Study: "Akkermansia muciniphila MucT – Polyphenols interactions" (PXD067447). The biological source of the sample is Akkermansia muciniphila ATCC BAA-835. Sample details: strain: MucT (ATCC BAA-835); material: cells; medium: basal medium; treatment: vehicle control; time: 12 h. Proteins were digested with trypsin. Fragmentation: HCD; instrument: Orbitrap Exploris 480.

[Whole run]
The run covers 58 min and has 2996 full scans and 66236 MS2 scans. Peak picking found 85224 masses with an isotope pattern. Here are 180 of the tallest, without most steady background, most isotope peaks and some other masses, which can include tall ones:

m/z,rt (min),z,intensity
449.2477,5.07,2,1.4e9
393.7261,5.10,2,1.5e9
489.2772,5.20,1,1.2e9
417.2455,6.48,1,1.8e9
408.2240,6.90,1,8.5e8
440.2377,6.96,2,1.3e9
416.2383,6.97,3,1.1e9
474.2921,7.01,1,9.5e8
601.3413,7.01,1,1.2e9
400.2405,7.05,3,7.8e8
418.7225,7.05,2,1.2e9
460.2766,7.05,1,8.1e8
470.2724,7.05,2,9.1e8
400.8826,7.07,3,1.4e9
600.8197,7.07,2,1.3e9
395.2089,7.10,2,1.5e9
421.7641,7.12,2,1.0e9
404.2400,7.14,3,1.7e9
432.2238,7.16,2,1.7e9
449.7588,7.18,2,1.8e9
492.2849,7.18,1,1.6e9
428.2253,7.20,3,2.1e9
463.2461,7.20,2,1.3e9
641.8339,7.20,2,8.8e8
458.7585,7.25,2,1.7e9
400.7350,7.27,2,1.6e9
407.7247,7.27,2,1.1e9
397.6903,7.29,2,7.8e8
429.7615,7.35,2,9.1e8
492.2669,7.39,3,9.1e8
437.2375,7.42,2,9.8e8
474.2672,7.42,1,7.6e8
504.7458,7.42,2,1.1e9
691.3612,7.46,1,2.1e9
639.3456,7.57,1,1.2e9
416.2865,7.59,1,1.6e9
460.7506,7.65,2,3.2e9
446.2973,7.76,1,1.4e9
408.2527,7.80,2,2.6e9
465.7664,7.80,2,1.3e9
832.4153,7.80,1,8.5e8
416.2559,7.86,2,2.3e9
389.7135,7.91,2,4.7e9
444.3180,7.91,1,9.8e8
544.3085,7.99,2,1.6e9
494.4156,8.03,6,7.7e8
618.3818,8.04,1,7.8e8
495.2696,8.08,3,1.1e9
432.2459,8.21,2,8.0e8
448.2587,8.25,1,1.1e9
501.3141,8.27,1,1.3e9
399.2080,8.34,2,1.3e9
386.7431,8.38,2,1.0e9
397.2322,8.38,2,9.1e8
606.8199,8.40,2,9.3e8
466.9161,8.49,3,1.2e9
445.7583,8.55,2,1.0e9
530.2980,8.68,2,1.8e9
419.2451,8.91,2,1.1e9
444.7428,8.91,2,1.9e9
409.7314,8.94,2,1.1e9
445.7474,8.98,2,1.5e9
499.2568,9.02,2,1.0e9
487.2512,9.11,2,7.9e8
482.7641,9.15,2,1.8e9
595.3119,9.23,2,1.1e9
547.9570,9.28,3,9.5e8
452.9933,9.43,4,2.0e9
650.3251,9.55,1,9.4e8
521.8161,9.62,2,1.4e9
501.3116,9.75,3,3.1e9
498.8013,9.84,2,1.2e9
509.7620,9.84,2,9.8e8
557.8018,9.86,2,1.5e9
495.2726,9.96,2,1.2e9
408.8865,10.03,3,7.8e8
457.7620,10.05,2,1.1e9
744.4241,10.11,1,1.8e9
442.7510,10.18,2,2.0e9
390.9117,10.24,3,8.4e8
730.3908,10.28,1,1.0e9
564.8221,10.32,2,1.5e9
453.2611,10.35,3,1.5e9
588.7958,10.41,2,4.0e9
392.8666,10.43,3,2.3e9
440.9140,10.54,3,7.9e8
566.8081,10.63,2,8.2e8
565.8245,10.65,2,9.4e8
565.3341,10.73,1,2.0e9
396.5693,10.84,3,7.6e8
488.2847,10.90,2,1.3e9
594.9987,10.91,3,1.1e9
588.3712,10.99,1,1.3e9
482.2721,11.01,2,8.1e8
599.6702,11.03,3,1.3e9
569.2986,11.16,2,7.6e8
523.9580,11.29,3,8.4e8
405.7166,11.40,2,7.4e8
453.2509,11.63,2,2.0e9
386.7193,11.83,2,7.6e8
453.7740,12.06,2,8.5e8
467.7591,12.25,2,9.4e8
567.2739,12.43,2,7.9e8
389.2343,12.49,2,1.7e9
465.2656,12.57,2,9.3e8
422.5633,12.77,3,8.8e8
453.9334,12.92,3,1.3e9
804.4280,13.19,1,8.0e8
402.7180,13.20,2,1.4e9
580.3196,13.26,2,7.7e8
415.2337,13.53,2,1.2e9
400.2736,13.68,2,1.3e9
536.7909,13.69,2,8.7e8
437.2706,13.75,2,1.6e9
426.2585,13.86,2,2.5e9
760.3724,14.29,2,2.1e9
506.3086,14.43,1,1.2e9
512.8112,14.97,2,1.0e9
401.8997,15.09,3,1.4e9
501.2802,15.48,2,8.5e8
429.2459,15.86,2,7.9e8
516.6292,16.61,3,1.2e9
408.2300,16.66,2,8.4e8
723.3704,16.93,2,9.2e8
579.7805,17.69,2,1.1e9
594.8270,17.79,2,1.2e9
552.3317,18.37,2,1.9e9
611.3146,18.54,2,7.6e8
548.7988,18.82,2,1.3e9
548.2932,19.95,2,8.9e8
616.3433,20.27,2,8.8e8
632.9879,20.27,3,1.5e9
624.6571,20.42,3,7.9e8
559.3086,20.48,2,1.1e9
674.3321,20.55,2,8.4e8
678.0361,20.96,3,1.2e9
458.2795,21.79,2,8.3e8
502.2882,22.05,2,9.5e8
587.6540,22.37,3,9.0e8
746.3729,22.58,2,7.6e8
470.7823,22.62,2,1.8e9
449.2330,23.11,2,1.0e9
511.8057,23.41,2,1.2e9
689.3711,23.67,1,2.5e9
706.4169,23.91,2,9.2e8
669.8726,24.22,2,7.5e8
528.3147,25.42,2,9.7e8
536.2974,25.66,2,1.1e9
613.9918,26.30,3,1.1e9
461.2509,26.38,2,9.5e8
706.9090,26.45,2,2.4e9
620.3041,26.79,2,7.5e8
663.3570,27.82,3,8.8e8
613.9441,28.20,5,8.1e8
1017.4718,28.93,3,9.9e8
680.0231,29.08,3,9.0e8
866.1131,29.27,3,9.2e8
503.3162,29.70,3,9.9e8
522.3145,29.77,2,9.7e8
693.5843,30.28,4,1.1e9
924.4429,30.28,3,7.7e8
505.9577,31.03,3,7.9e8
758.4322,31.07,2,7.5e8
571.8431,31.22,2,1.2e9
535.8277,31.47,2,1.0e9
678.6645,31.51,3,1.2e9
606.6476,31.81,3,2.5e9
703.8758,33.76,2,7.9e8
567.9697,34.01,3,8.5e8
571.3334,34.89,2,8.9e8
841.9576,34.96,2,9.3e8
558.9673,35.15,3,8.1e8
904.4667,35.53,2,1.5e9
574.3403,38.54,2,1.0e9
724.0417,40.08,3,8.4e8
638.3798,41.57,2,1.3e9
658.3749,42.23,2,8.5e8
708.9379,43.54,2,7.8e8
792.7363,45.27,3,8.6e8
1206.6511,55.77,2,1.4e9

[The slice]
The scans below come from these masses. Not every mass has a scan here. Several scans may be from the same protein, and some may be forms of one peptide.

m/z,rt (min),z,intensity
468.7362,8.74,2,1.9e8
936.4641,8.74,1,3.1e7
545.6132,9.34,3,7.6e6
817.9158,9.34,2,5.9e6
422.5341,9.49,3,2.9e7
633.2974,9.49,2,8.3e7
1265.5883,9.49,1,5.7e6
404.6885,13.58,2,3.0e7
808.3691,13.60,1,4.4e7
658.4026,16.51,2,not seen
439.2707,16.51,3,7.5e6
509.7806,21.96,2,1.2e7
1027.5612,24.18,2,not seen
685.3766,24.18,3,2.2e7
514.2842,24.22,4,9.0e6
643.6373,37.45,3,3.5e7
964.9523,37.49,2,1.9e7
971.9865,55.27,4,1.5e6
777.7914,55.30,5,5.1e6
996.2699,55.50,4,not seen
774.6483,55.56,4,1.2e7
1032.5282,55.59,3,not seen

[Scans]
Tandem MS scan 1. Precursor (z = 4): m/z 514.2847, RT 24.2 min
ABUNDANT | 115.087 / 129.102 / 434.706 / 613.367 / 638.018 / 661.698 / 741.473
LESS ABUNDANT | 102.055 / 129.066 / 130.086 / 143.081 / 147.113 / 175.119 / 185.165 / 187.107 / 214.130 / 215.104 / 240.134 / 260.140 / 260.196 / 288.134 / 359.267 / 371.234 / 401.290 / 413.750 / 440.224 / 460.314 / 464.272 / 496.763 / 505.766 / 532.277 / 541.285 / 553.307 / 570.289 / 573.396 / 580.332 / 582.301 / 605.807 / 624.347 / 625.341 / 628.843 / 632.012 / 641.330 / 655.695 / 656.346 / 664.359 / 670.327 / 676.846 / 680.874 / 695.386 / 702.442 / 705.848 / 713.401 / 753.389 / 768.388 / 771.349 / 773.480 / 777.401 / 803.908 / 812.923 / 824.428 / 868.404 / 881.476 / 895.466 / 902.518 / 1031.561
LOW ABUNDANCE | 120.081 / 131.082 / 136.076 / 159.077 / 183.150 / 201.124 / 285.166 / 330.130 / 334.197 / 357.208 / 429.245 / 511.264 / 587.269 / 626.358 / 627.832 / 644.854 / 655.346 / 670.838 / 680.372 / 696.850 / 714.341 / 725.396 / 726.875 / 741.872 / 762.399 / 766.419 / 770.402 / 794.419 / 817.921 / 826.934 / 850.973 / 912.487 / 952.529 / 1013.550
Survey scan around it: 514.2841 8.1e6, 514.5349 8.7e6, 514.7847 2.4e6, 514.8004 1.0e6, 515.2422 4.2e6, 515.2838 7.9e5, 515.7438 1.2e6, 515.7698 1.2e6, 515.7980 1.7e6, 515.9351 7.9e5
Match: AAGRPELAEKEEAEITVLK - firm
Protein: GatB/YqeY domain protein (Amuc_0067, B2ULC3)
Annotated peaks: 147.113 = y1 | 260.196 = y2 | 359.267 = y3 | 460.314 = y4 | 573.396 = y5 | 702.442 = y6 | 773.480 = y7 | 902.518 = y8 | 1031.561 = y9 | 580.332 = y10++ | 644.854 = y11++ | 680.372 = y12++ | 638.018 = y17+++ | 661.698 = y18+++ | 143.081 = b2 | 582.301 = b6 | 695.386 = b7 | 766.419 = b8 | 895.466 = b9 | 641.330 = b12++ | 676.846 = b13++ | 532.277 = b15+++ | 129.102 = y1-H2O | 130.086 = y1-NH3 | 1013.550 = y9-H2O | 115.087 = a2 | 285.166 = int(AGR) | 330.130 = int(EEA) | 440.224 = int(GRPE) | 102.055 = imm(E) | 680.874 = y12++ isotope

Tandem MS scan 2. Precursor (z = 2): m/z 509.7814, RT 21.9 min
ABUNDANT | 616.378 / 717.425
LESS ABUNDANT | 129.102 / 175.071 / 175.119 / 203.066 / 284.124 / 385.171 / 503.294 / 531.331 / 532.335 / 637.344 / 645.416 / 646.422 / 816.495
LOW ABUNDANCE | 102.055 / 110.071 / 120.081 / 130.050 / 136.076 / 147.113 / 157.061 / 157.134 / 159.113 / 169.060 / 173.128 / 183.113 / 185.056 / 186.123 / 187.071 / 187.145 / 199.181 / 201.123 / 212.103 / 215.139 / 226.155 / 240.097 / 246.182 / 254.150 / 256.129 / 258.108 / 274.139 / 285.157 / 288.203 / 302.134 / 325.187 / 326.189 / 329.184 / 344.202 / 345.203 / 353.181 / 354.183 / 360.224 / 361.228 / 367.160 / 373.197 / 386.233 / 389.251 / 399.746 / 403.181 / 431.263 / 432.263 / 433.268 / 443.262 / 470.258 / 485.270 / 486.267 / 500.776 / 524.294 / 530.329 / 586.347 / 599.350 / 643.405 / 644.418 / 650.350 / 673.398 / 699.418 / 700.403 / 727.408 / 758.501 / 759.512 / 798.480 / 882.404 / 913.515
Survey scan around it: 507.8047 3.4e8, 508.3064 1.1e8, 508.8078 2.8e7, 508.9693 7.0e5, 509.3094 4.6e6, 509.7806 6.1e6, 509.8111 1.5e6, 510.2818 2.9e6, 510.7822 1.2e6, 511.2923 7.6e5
Match: DSVTLNTLR - firm
Protein: GatB/YqeY domain protein (Amuc_0067, B2ULC3)
Annotated peaks: 175.119 = y1 | 288.203 = y2 | 389.251 = y3 | 503.294 = y4 | 616.378 = y5 | 717.425 = y6 | 816.495 = y7 | 203.066 = b2 | 302.134 = b3 | 403.181 = b4 | 486.267 = y4-NH3 | 599.350 = y5-NH3 | 699.418 = y6-H2O | 700.403 = y6-NH3 | 798.480 = y7-H2O | 399.746 = y7-H2O++ | 443.262 = y8-H2O++ | 185.056 = b2-H2O | 284.124 = b3-H2O | 385.171 = b4-H2O | 175.071 = a2 | 274.139 = a3 | 500.776 = precursor-H2O++ | 173.128 = int(VT-CO) | 183.113 = int(VT-H2O) | 187.145 = int(TL-CO) | 201.123 = int(VT) | 215.139 = int(TL) | 329.184 = int(TLN)

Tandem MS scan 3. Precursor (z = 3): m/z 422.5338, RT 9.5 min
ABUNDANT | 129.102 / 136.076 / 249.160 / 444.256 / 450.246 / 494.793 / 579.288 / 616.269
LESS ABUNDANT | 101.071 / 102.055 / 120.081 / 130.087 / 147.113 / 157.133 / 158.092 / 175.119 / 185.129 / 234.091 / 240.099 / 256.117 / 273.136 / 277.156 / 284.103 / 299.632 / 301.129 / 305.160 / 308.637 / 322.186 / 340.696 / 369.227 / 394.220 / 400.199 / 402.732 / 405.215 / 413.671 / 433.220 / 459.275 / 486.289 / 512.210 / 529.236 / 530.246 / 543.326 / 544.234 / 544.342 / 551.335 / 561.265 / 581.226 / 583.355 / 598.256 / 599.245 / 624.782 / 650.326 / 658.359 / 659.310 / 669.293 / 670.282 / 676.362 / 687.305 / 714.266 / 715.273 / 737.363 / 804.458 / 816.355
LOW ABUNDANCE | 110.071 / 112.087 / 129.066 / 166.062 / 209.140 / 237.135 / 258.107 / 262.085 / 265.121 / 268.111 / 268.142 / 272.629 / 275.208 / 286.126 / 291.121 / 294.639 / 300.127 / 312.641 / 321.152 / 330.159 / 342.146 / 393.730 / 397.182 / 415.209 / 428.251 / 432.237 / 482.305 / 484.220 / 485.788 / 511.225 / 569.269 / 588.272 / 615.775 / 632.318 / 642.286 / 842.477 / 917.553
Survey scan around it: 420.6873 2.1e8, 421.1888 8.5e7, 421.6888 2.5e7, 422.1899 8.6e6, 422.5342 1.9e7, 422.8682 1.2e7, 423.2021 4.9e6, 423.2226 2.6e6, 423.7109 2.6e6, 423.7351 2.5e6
Match: QREDSAEQFR - firm
Protein: GatB/YqeY domain protein (Amuc_0067, B2ULC3)
Annotated peaks: 175.119 = y1 | 322.186 = y2 | 450.246 = y3 | 579.288 = y4 | 650.326 = y5 | 737.363 = y6 | 569.269 = y9++ | 529.236 = b4 | 265.121 = b4++ | 616.269 = b5 | 308.637 = b5++ | 687.305 = b6 | 816.355 = b7 | 158.092 = y1-NH3 | 305.160 = y2-NH3 | 432.237 = y3-H2O | 433.220 = y3-NH3 | 632.318 = y5-H2O | 268.142 = b2-NH3 | 397.182 = b3-NH3 | 511.225 = b4-H2O | 512.210 = b4-NH3 | 256.117 = b4-H2O++ | 598.256 = b5-H2O | 599.245 = b5-NH3 | 299.632 = b5-H2O++ | 300.127 = b5-NH3++ | 669.293 = b6-H2O | 670.282 = b6-NH3 | 101.071 = a1 | 588.272 = a5 | 659.310 = a6 | 102.055 = imm(E) | 112.087 = imm(R-NH3) | 120.081 = imm(F)

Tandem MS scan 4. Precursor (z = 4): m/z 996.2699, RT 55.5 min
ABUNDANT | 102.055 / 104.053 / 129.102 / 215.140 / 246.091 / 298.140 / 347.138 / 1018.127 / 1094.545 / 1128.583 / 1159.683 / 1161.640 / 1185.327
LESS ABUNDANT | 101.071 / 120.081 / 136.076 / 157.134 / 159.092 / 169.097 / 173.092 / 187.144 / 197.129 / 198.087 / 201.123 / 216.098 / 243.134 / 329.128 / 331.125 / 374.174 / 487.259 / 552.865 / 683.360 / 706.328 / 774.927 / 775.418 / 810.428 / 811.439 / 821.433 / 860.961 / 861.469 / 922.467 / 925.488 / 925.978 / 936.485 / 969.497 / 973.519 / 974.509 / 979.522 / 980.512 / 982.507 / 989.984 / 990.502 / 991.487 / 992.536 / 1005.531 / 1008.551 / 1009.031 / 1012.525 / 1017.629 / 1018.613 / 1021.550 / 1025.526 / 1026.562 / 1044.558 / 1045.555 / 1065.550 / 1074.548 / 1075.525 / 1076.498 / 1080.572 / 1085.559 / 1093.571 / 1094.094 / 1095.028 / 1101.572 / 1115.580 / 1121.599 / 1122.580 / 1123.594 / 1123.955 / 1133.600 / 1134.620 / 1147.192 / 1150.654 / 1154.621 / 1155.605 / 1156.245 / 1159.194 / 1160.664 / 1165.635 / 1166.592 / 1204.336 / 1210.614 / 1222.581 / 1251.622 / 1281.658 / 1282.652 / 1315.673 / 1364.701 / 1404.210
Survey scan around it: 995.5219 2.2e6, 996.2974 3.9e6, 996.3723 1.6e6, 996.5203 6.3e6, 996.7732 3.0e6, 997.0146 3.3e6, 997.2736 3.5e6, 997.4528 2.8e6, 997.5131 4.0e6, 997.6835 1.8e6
Match: EEAEITVLKQFMPAELTAEETAAILETVMKETGASAK with an M+2 precursor - good
Protein: GatB/YqeY domain protein (Amuc_0067, B2ULC3)
Annotated peaks: 922.467 = y9 | 1021.550 = y10 | 1122.580 = y11 | 1251.622 = y12 | 1364.701 = y13 | 774.927 = y15++ | 810.428 = y16++ | 860.961 = y17++ | 925.488 = y18++ | 989.984 = y19++ | 1025.526 = y20++ | 129.102 = y1-H2O | 201.123 = y2-NH3 | 1123.594 = b10-H2O | 102.055 = a1 | 991.487 = precursor-NH3++++ | 101.071 = imm(Q) | 104.053 = imm(M) | 120.081 = imm(F) | 861.469 = y17++ isotope

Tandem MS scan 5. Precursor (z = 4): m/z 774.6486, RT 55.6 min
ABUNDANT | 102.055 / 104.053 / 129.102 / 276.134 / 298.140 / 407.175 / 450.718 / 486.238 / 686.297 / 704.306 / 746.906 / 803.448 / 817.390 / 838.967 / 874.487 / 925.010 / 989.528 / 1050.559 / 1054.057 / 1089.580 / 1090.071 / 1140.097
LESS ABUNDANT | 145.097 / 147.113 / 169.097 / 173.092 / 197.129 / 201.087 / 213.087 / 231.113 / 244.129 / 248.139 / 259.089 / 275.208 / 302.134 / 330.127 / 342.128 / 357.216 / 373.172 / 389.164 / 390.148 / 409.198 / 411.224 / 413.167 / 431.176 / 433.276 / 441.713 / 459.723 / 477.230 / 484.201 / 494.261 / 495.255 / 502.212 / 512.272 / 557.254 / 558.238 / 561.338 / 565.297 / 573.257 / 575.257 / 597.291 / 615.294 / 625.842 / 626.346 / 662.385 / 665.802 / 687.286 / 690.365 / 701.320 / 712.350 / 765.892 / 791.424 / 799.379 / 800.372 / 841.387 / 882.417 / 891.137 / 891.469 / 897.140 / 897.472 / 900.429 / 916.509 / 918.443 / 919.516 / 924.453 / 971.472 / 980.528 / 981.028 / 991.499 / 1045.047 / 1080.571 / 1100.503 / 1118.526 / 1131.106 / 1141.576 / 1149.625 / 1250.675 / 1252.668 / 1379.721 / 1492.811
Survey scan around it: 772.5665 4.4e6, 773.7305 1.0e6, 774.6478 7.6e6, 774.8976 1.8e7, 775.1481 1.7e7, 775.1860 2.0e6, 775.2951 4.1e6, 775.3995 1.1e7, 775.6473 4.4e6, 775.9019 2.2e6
Match: QFMPAELTAEETAAILETVMKETGASAKK - firm
Protein: GatB/YqeY domain protein (Amuc_0067, B2ULC3)
Annotated peaks: 147.113 = y1 | 275.208 = y2 | 433.276 = y4 | 145.097 = y4+++ | 561.338 = y6 | 662.385 = y7 | 791.424 = y8 | 919.516 = y9 | 1050.559 = y10 | 1149.625 = y11 | 1250.675 = y12 | 625.842 = y12++ | 1379.721 = y13 | 690.365 = y13++ | 1492.811 = y14 | 746.906 = y14++ | 803.448 = y15++ | 838.967 = y16++ | 874.487 = y17++ | 925.010 = y18++ | 989.528 = y19++ | 1054.057 = y20++ | 1089.580 = y21++ | 1140.097 = y22++ | 897.140 = y26+++ | 276.134 = b2 | 407.175 = b3 | 575.257 = b5 | 704.306 = b6 | 817.390 = b7 | 918.443 = b8 | 1118.526 = b10 | 129.102 = y1-H2O | 980.528 = y19-H2O++ | 981.028 = y19-NH3++ | 1045.047 = y20-H2O++ | 1080.571 = y21-H2O++ | 389.164 = b3-H2O | 390.148 = b3-NH3 | 557.254 = b5-H2O | 558.238 = b5-NH3 | 686.297 = b6-H2O | 687.286 = b6-NH3 | 799.379 = b7-H2O | 800.372 = b7-NH3 | 900.429 = b8-H2O | 971.472 = b9-H2O | 1100.503 = b10-H2O | 248.139 = a2 | 169.097 = int(PA) | 173.092 = int(TA) | 201.087 = int(AE) | 244.129 = int(TAA) | 298.140 = int(PAE) | 302.134 = int(TAE) | 330.127 = int(AEE) | 357.216 = int(TAAI) | 373.172 = int(ETAA) | 411.224 = int(PAEL) | 431.176 = int(TAEE) | 512.272 = int(PAELT) | 102.055 = imm(E) | 104.053 = imm(M) | 626.346 = y12++ isotope | 897.472 = y26+++ isotope

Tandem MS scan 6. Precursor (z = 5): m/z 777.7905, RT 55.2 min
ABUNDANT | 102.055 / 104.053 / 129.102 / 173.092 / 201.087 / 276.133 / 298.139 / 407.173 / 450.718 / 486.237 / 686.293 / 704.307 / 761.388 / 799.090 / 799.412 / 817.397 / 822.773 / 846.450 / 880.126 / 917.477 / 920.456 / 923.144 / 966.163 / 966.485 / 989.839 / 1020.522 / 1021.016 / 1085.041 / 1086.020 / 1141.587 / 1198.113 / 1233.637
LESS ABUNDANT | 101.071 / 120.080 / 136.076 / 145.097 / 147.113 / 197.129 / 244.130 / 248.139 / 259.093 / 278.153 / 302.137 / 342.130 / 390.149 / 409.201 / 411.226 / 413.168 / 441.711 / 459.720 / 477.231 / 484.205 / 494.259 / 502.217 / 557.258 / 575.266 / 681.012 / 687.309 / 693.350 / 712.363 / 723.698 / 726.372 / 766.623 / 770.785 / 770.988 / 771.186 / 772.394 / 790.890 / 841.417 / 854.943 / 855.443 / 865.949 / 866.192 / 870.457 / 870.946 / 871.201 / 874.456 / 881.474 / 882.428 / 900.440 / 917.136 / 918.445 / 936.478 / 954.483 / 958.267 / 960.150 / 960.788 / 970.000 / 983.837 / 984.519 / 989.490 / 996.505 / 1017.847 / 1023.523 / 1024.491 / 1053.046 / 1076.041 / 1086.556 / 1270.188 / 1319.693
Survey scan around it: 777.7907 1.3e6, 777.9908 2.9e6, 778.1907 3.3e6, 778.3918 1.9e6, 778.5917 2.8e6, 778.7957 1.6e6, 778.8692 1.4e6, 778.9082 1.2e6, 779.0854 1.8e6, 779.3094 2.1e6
Relative to scan 5, this peptide measures about 789.35 Da heavier. The peaks in common include scan 5's b2, b3, b5, b6, b7, b8 and y1. Moved by the same mass, divided by the ion's charge: that scan's y12++ to 1020.522 (y19++ here), y13++ to 1085.041 (y20++ here), y14++ to 1141.587 (y21++ here), y15++ to 1198.113 (y22++ here), y16++ to 1233.637 (y23++ here).
Match: QFMPAELTAEETAAILETVMKETGASAKKDMGQVMK - firm
Protein: GatB/YqeY domain protein (Amuc_0067, B2ULC3)
Annotated peaks: 147.113 = y1 | 278.153 = y2 | 693.350 = y6 | 936.478 = y8 | 726.372 = y14++ | 790.890 = y15++ | 854.943 = y16++ | 920.456 = y17++ | 970.000 = y18++ | 1020.522 = y19++ | 1085.041 = y20++ | 723.698 = y20+++ | 1141.587 = y21++ | 761.388 = y21+++ | 1198.113 = y22++ | 799.090 = y22+++ | 1233.637 = y23++ | 822.773 = y23+++ | 846.450 = y24+++ | 1319.693 = y25++ | 880.126 = y25+++ | 923.144 = y26+++ | 966.163 = y27+++ | 989.839 = y28+++ | 1023.523 = y29+++ | 276.133 = b2 | 407.173 = b3 | 575.266 = b5 | 704.307 = b6 | 817.397 = b7 | 918.445 = b8 | 989.490 = b9 | 983.837 = b28+++ | 129.102 = y1-H2O | 1076.041 = y20-H2O++ | 390.149 = b3-NH3 | 557.258 = b5-H2O | 686.293 = b6-H2O | 900.440 = b8-H2O | 101.071 = a1 | 248.139 = a2 | 145.097 = int(TA-CO) | 173.092 = int(TA) | 201.087 = int(AE) | 244.130 = int(KD) | 259.093 = int(EE) | 298.139 = int(PAE) | 302.137 = int(TAE) | 411.226 = int(PAEL) | 102.055 = imm(E) | 104.053 = imm(M) | 120.080 = imm(F) | 855.443 = y16++ isotope | 1021.016 = y19++ isotope

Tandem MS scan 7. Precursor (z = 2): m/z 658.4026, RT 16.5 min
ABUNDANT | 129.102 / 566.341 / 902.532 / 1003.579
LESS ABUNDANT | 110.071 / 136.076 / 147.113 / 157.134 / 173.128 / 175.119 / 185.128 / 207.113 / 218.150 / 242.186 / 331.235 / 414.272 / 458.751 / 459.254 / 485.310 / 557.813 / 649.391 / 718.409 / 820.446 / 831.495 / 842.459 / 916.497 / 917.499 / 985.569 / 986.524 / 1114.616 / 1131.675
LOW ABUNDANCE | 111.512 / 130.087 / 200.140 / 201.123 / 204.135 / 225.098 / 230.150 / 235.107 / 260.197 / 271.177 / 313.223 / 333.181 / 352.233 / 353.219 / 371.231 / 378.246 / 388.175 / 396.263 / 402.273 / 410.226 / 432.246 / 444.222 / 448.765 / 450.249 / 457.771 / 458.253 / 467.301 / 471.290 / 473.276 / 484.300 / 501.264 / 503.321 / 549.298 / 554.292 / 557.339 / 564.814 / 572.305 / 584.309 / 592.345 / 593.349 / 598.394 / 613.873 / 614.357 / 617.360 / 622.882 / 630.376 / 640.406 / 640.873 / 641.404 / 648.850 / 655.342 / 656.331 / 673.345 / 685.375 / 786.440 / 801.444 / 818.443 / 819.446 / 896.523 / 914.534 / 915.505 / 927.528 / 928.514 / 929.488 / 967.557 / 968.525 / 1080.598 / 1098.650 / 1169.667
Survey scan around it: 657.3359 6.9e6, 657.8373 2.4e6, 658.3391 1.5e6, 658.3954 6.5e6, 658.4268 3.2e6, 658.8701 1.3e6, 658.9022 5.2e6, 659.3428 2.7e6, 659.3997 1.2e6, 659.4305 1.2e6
Match: ALKTALTNTAIAK - firm
Protein: GatB/YqeY domain protein (Amuc_0067, B2ULC3)
Annotated peaks: 147.113 = y1 | 218.150 = y2 | 331.235 = y3 | 402.273 = y4 | 503.321 = y5 | 617.360 = y6 | 718.409 = y7 | 831.495 = y8 | 902.532 = y9 | 1003.579 = y10 | 1131.675 = y11 | 566.341 = y11++ | 622.882 = y12++ | 185.128 = b2 | 313.223 = b3 | 414.272 = b4 | 485.310 = b5 | 598.394 = b6 | 914.534 = b9 | 457.771 = b9++ | 985.569 = b10 | 1098.650 = b11 | 129.102 = y1-H2O | 130.087 = y1-NH3 | 200.140 = y2-H2O | 201.123 = y2-NH3 | 557.339 = y11-H2O++ | 613.873 = y12-H2O++ | 396.263 = b4-H2O | 467.301 = b5-H2O | 896.523 = b9-H2O | 448.765 = b9-H2O++ | 967.557 = b10-H2O | 157.134 = a2 | 649.391 = precursor-H2O++ | 230.150 = int(KT) | 242.186 = int(LK)

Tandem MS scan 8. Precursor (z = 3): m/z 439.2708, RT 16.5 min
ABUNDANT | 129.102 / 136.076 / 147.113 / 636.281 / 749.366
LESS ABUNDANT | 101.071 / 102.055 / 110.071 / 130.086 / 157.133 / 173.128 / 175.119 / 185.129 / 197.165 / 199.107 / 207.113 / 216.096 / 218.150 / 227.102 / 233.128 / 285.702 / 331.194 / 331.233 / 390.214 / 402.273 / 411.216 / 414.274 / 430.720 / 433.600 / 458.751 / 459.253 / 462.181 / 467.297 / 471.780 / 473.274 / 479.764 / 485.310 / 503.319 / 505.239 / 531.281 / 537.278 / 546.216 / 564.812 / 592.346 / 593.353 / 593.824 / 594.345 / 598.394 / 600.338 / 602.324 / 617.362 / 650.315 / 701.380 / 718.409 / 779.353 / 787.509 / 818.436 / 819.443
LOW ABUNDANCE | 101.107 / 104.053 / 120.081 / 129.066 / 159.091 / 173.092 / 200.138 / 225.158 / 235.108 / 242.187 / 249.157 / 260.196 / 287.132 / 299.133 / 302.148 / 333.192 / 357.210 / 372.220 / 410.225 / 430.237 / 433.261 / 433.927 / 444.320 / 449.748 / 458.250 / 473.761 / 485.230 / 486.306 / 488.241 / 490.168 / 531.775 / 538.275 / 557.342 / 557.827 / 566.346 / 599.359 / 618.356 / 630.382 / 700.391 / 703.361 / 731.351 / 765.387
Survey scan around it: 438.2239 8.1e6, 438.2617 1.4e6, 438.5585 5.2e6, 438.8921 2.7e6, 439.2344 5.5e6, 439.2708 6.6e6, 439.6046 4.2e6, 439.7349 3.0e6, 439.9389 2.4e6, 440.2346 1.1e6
The same neutral mass as scan 7, in a different charge state and at about the same time. Recurring here: that scan's y1, y2, y3, y4, y5, y6, y7 and y11++.
Match: ALKTALTNTAIAK - firm
Protein: GatB/YqeY domain protein (Amuc_0067, B2ULC3)
Annotated peaks: 147.113 = y1 | 218.150 = y2 | 331.233 = y3 | 402.273 = y4 | 503.319 = y5 | 617.362 = y6 | 718.409 = y7 | 566.346 = y11++ | 185.129 = b2 | 414.274 = b4 | 485.310 = b5 | 598.394 = b6 | 129.102 = y1-H2O | 130.086 = y1-NH3 | 200.138 = y2-H2O | 600.338 = y6-NH3 | 701.380 = y7-NH3 | 557.342 = y11-H2O++ | 557.827 = y11-NH3++ | 467.297 = b5-H2O | 157.133 = a2 | 433.261 = precursor-H2O+++ | 433.600 = precursor-NH3+++ | 101.107 = imm(K)

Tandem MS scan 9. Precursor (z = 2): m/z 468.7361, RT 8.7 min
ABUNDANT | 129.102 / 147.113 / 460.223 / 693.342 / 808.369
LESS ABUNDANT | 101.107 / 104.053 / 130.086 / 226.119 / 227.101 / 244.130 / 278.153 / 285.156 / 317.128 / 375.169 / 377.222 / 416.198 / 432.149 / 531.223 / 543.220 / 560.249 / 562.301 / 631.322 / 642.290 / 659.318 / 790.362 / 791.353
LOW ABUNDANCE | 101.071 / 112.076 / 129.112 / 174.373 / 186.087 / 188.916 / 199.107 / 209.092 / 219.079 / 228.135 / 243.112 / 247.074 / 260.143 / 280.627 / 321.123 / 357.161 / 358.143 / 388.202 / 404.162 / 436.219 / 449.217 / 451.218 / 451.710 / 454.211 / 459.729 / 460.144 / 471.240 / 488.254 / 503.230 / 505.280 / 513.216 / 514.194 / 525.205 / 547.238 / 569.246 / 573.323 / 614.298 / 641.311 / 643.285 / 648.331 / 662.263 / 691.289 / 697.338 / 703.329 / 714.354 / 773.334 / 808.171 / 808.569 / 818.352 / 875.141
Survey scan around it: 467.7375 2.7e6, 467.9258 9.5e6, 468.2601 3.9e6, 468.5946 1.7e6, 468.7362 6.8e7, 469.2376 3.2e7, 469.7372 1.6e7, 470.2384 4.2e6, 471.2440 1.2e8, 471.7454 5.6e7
Relative to scan 6, the neutral mass is about 2948.46 Da lighter. The peaks in common include scan 6's y1, y2 and y6.
Match: KDMGQVMK - firm
Protein: GatB/YqeY domain protein (Amuc_0067, B2ULC3)
Annotated peaks: 147.113 = y1 | 278.153 = y2 | 377.222 = y3 | 505.280 = y4 | 562.301 = y5 | 693.342 = y6 | 808.369 = y7 | 244.130 = b2 | 375.169 = b3 | 560.249 = b5 | 280.627 = b5++ | 659.318 = b6 | 790.362 = b7 | 129.102 = y1-H2O | 130.086 = y1-NH3 | 260.143 = y2-H2O | 488.254 = y4-NH3 | 226.119 = b2-H2O | 227.101 = b2-NH3 | 357.161 = b3-H2O | 358.143 = b3-NH3 | 543.220 = b5-NH3 | 641.311 = b6-H2O | 642.290 = b6-NH3 | 773.334 = b7-NH3 | 101.107 = a1 | 631.322 = a6 | 459.729 = precursor-H2O++ | 460.223 = precursor-NH3++ | 186.087 = int(GQ) | 219.079 = int(DM-CO) | 228.135 = int(QV) | 247.074 = int(DM) | 285.156 = int(GQV) | 317.128 = int(MGQ) | 416.198 = int(MGQV) | 101.071 = imm(Q) | 104.053 = imm(M)

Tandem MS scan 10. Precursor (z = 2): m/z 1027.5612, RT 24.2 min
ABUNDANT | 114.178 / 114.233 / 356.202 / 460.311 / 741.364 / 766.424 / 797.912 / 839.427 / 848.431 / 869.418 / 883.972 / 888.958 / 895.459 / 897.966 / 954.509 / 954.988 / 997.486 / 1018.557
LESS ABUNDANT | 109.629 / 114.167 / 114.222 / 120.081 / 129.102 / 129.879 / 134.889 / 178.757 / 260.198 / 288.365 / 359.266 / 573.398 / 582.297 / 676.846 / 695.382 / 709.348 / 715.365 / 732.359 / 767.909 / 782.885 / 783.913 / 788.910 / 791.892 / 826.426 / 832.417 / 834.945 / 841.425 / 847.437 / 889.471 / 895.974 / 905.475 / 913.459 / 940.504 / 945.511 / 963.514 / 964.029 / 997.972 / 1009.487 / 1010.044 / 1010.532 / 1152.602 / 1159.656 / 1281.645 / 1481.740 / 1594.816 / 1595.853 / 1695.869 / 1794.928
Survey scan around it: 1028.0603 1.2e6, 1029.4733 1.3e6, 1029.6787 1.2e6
Same neutral mass as scan 1, at another charge and at about the same time. The peaks in common include scan 1's b7, b8, b9, b13++, y2, y3, y4 and y5.
Match: AAGRPELAEKEEAEITVLK - firm
Protein: GatB/YqeY domain protein (Amuc_0067, B2ULC3)
Annotated peaks: 260.198 = y2 | 359.266 = y3 | 460.311 = y4 | 573.398 = y5 | 1159.656 = y10 | 356.202 = b4 | 582.297 = b6 | 695.382 = b7 | 766.424 = b8 | 895.459 = b9 | 1152.602 = b11 | 1281.645 = b12 | 676.846 = b13++ | 1481.740 = b14 | 741.364 = b14++ | 1594.816 = b15 | 797.912 = b15++ | 1695.869 = b16 | 848.431 = b16++ | 1794.928 = b17 | 897.966 = b17++ | 954.509 = b18++ | 129.102 = y1-H2O | 732.359 = b14-H2O++ | 788.910 = b15-H2O++ | 839.427 = b16-H2O++ | 888.958 = b17-H2O++ | 945.511 = b18-H2O++ | 1018.557 = precursor-H2O++

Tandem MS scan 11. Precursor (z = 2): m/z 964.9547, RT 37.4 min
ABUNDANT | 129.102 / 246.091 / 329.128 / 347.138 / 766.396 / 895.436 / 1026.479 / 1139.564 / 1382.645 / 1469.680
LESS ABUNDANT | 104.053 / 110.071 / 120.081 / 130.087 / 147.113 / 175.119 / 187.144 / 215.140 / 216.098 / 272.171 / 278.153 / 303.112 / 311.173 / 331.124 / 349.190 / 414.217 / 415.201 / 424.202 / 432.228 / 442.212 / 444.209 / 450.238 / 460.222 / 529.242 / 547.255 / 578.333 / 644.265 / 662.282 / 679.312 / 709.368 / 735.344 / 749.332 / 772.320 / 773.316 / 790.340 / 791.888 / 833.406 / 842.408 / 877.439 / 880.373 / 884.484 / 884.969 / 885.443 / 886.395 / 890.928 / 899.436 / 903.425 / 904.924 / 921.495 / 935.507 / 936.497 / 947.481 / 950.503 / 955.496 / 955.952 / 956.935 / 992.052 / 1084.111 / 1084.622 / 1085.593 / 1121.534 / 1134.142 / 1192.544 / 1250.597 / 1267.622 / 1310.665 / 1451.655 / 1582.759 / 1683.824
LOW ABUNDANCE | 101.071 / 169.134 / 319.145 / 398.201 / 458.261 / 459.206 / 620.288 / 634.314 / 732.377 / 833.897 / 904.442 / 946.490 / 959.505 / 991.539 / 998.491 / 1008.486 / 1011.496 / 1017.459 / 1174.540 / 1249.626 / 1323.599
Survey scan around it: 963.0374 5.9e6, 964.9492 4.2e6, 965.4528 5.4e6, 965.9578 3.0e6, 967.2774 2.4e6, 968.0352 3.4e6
Match: MNTISDQIMEGMKTAMK - firm
Protein: GatB/YqeY domain protein (Amuc_0067, B2ULC3)
Annotated peaks: 147.113 = y1 | 278.153 = y2 | 349.190 = y3 | 450.238 = y4 | 578.333 = y5 | 709.368 = y6 | 766.396 = y7 | 895.436 = y8 | 1026.479 = y9 | 1139.564 = y10 | 1267.622 = y11 | 634.314 = y11++ | 1382.645 = y12 | 1469.680 = y13 | 735.344 = y13++ | 1582.759 = y14 | 791.888 = y14++ | 1683.824 = y15 | 842.408 = y15++ | 899.436 = y16++ | 246.091 = b2 | 347.138 = b3 | 460.222 = b4 | 547.255 = b5 | 662.282 = b6 | 790.340 = b7 | 903.425 = b8 | 129.102 = y1-H2O | 130.087 = y1-NH3 | 432.228 = y4-H2O | 1250.597 = y11-NH3 | 833.406 = y15-H2O++ | 833.897 = y15-NH3++ | 329.128 = b3-H2O | 442.212 = b4-H2O | 529.242 = b5-H2O | 644.265 = b6-H2O | 773.316 = b7-NH3 | 886.395 = b8-NH3 | 319.145 = a3 | 955.952 = precursor-H2O++ | 187.144 = int(TI-CO) | 215.140 = int(TI) | 216.098 = int(NT) | 331.124 = int(SDQ) | 444.209 = int(ISDQ) | 101.071 = imm(Q) | 104.053 = imm(M)

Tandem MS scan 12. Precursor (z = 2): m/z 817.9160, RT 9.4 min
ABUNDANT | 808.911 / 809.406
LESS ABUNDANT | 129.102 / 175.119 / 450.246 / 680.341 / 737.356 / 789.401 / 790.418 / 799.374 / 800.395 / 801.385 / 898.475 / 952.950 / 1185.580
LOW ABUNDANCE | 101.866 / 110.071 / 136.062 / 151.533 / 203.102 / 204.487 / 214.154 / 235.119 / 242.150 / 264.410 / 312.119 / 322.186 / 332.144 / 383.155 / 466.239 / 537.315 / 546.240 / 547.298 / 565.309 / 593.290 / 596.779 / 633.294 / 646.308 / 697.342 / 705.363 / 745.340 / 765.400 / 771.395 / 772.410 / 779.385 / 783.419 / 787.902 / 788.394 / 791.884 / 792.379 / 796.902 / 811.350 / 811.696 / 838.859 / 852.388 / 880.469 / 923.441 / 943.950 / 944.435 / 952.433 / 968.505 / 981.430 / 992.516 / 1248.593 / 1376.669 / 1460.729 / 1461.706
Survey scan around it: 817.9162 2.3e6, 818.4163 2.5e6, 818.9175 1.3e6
Compared with scan 3, this peptide measures about 369.24 Da heavier. Recurring here: that scan's y1, y2, y3 and y6. Moved by the same mass: scan 3's b4 to 898.475 (b7 here), b7 to 1185.580 (b10 here).
Match: QIKQREDSAEQFR - firm
Protein: GatB/YqeY domain protein (Amuc_0067, B2ULC3)
Annotated peaks: 175.119 = y1 | 322.186 = y2 | 450.246 = y3 | 737.356 = y6 | 852.388 = y7 | 981.430 = y8 | 633.294 = y10++ | 697.342 = y11++ | 242.150 = b2 | 898.475 = b7 | 1185.580 = b10 | 593.290 = b10++ | 1460.729 = b12 | 1376.669 = y11-NH3 | 880.469 = b7-H2O | 214.154 = a2 | 808.911 = precursor-H2O++ | 809.406 = precursor-NH3++

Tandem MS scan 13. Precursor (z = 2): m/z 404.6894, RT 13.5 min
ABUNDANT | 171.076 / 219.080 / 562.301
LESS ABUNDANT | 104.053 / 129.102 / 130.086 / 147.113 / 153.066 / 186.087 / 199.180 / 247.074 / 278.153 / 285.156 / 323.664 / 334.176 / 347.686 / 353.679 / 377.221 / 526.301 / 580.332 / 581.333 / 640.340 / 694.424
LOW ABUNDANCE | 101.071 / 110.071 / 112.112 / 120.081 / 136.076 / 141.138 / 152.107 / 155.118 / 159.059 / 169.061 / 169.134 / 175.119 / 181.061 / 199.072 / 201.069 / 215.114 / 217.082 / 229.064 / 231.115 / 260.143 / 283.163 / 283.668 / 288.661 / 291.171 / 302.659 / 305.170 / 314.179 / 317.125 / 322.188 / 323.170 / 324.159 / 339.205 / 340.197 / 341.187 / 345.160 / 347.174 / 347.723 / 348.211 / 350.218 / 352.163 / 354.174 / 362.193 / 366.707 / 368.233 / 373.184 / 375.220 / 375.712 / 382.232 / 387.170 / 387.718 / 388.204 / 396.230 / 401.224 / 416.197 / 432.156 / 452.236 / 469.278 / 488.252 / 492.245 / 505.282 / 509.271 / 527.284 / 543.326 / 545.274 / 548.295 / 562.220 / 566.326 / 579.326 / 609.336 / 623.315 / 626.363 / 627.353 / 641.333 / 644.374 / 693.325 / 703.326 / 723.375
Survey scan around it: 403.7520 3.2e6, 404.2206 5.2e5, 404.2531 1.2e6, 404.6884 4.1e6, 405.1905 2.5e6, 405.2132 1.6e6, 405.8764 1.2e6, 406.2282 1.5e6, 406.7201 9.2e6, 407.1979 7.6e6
Relative to scan 9, the neutral mass is about 128.09 Da lighter. The peaks in common include that scan's y1, y2, y3, y4 and y5. Shifted by that mass: scan 9's b3 to 247.074 (b2 here), b5 to 432.156 (b4 here).
Match: DMGQVMK - firm
Protein: GatB/YqeY domain protein (Amuc_0067, B2ULC3)
Annotated peaks: 147.113 = y1 | 278.153 = y2 | 377.221 = y3 | 505.282 = y4 | 562.301 = y5 | 347.174 = y6++ | 247.074 = b2 | 432.156 = b4 | 129.102 = y1-H2O | 130.086 = y1-NH3 | 260.143 = y2-H2O | 488.252 = y4-NH3 | 545.274 = y5-NH3 | 229.064 = b2-H2O | 219.080 = a2 | 285.156 = int(GQV) | 317.125 = int(MGQ) | 416.197 = int(MGQV) | 101.071 = imm(Q) | 104.053 = imm(M)

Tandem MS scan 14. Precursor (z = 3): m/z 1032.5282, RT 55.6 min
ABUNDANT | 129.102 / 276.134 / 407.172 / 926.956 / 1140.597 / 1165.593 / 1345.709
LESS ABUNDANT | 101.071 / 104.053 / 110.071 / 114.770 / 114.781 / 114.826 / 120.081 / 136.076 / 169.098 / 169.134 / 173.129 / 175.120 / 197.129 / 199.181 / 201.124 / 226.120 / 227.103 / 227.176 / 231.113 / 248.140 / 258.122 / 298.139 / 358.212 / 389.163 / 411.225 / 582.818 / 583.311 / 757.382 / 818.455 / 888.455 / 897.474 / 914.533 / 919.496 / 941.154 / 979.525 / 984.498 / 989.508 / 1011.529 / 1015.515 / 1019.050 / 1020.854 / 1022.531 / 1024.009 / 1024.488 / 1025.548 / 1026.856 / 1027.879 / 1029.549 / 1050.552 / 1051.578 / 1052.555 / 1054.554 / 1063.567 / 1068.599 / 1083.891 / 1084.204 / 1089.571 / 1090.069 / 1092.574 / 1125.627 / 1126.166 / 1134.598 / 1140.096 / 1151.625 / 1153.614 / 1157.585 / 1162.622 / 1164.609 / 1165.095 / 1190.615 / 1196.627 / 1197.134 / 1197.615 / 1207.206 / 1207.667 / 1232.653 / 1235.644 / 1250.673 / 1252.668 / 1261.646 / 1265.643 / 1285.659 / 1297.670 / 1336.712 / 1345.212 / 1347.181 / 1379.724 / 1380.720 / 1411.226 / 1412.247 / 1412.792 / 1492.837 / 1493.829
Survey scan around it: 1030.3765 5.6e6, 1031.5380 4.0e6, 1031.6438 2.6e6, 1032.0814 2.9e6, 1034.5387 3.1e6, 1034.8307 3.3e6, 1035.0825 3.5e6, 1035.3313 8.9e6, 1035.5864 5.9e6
The same neutral mass as scan 5, at another charge and at about the same time. The peaks in common include that scan's b2, b3, y10, y12, y13, y21++ and y22++.
Match: QFMPAELTAEETAAILETVMKETGASAKK - good
Protein: GatB/YqeY domain protein (Amuc_0067, B2ULC3)
Annotated peaks: 1050.552 = y10 | 1250.673 = y12 | 1379.724 = y13 | 1089.571 = y21++ | 1140.096 = y22++ | 1196.627 = y23++ | 1345.212 = y26++ | 276.134 = b2 | 407.172 = b3 | 129.102 = y1-H2O | 1232.653 = y12-H2O | 1252.668 = y24-NH3++ | 1336.712 = y26-NH3++ | 258.122 = b2-H2O | 389.163 = b3-H2O | 101.071 = a1 | 248.140 = a2 | 1026.856 = precursor-NH3+++ | 298.139 = int(PAE) | 411.225 = int(PAEL) | 583.311 = int(PAELTA) | 104.053 = imm(M) | 120.081 = imm(F) | 1090.069 = y21++ isotope | 1140.597 = y22++ isotope | 1197.134 = y23++ isotope | 1380.720 = y13 isotope

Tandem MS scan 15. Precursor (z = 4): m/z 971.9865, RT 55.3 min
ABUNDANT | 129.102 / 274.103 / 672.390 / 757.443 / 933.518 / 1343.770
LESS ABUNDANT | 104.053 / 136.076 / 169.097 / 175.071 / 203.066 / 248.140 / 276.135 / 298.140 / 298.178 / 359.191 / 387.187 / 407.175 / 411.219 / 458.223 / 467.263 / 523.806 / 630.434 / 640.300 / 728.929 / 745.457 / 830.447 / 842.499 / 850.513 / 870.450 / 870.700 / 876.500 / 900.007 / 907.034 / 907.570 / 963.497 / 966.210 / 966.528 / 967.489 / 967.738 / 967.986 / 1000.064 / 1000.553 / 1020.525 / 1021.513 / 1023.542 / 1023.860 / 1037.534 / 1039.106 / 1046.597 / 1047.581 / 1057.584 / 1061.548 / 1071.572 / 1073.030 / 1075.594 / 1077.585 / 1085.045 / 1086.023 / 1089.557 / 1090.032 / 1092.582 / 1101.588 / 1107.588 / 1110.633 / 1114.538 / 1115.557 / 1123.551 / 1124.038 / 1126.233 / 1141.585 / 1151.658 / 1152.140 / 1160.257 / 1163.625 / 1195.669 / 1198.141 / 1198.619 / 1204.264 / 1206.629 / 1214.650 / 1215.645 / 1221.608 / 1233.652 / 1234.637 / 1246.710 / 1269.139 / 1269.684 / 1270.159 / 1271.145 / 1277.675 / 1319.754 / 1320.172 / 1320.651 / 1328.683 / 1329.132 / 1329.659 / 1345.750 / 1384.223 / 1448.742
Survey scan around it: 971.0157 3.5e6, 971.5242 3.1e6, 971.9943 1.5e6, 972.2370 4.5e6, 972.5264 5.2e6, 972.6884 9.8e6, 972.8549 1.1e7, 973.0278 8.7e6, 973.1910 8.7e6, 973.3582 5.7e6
The same neutral mass as scan 6, at another charge and at about the same time. Shared peaks include that scan's b2, b3, y19++, y20++, y21++ and y23++.
Match: QFMPAELTAEETAAILETVMKETGASAKKDMGQVMK - good
Protein: GatB/YqeY domain protein (Amuc_0067, B2ULC3)
Annotated peaks: 1020.525 = y19++ | 1085.045 = y20++ | 1141.585 = y21++ | 1198.141 = y22++ | 1233.652 = y23++ | 1269.139 = y24++ | 1384.223 = y26++ | 1448.742 = y27++ | 1160.257 = y33+++ | 870.450 = y33++++ | 276.135 = b2 | 407.175 = b3 | 129.102 = y1-H2O | 248.140 = a2 | 967.489 = precursor-H2O++++ | 967.738 = precursor-NH3++++ | 104.053 = imm(M) | 870.700 = y33++++ isotope | 967.986 = precursor-NH3++++ isotope

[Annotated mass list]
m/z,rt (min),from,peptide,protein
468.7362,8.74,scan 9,KDMGQVMK,GatB/YqeY domain protein (B2ULC3)
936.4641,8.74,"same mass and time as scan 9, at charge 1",KDMGQVMK,GatB/YqeY domain protein (B2ULC3)
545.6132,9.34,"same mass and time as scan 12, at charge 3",QIKQREDSAEQFR,GatB/YqeY domain protein (B2ULC3)
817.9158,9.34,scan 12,QIKQREDSAEQFR,GatB/YqeY domain protein (B2ULC3)
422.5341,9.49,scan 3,QREDSAEQFR,GatB/YqeY domain protein (B2ULC3)
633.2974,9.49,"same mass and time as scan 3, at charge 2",QREDSAEQFR,GatB/YqeY domain protein (B2ULC3)
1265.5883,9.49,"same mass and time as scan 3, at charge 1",QREDSAEQFR,GatB/YqeY domain protein (B2ULC3)
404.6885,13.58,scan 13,DMGQVMK,GatB/YqeY domain protein (B2ULC3)
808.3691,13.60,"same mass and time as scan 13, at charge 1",DMGQVMK,GatB/YqeY domain protein (B2ULC3)
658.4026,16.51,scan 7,ALKTALTNTAIAK,GatB/YqeY domain protein (B2ULC3)
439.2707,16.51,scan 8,ALKTALTNTAIAK,GatB/YqeY domain protein (B2ULC3)
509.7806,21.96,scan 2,DSVTLNTLR,GatB/YqeY domain protein (B2ULC3)
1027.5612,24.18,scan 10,AAGRPELAEKEEAEITVLK,GatB/YqeY domain protein (B2ULC3)
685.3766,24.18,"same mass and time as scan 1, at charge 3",AAGRPELAEKEEAEITVLK,GatB/YqeY domain protein (B2ULC3)
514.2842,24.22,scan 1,AAGRPELAEKEEAEITVLK,GatB/YqeY domain protein (B2ULC3)
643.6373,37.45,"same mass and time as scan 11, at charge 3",MNTISDQIMEGMKTAMK,GatB/YqeY domain protein (B2ULC3)
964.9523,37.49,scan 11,MNTISDQIMEGMKTAMK,GatB/YqeY domain protein (B2ULC3)
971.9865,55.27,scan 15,QFMPAELTAEETAAILETVMKETGASAKKDMGQVMK,GatB/YqeY domain protein (B2ULC3)
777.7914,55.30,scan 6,QFMPAELTAEETAAILETVMKETGASAKKDMGQVMK,GatB/YqeY domain protein (B2ULC3)
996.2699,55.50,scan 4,EEAEITVLKQFMPAELTAEETAAILETVMKETGASAK with an M+2 precursor,GatB/YqeY domain protein (B2ULC3)
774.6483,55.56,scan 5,QFMPAELTAEETAAILETVMKETGASAKK,GatB/YqeY domain protein (B2ULC3)
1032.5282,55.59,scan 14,QFMPAELTAEETAAILETVMKETGASAKK,GatB/YqeY domain protein (B2ULC3)

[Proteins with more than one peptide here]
- Scans 1, 2, 3, 4, 5, 6, 7, 8, 9, 10, 11, 12, 13, 14 and 15: 11 peptides of GatB/YqeY domain protein (Amuc_0067, B2ULC3). These scans cover residues 8-24, 27-48 and 67-134 of its 158 residues.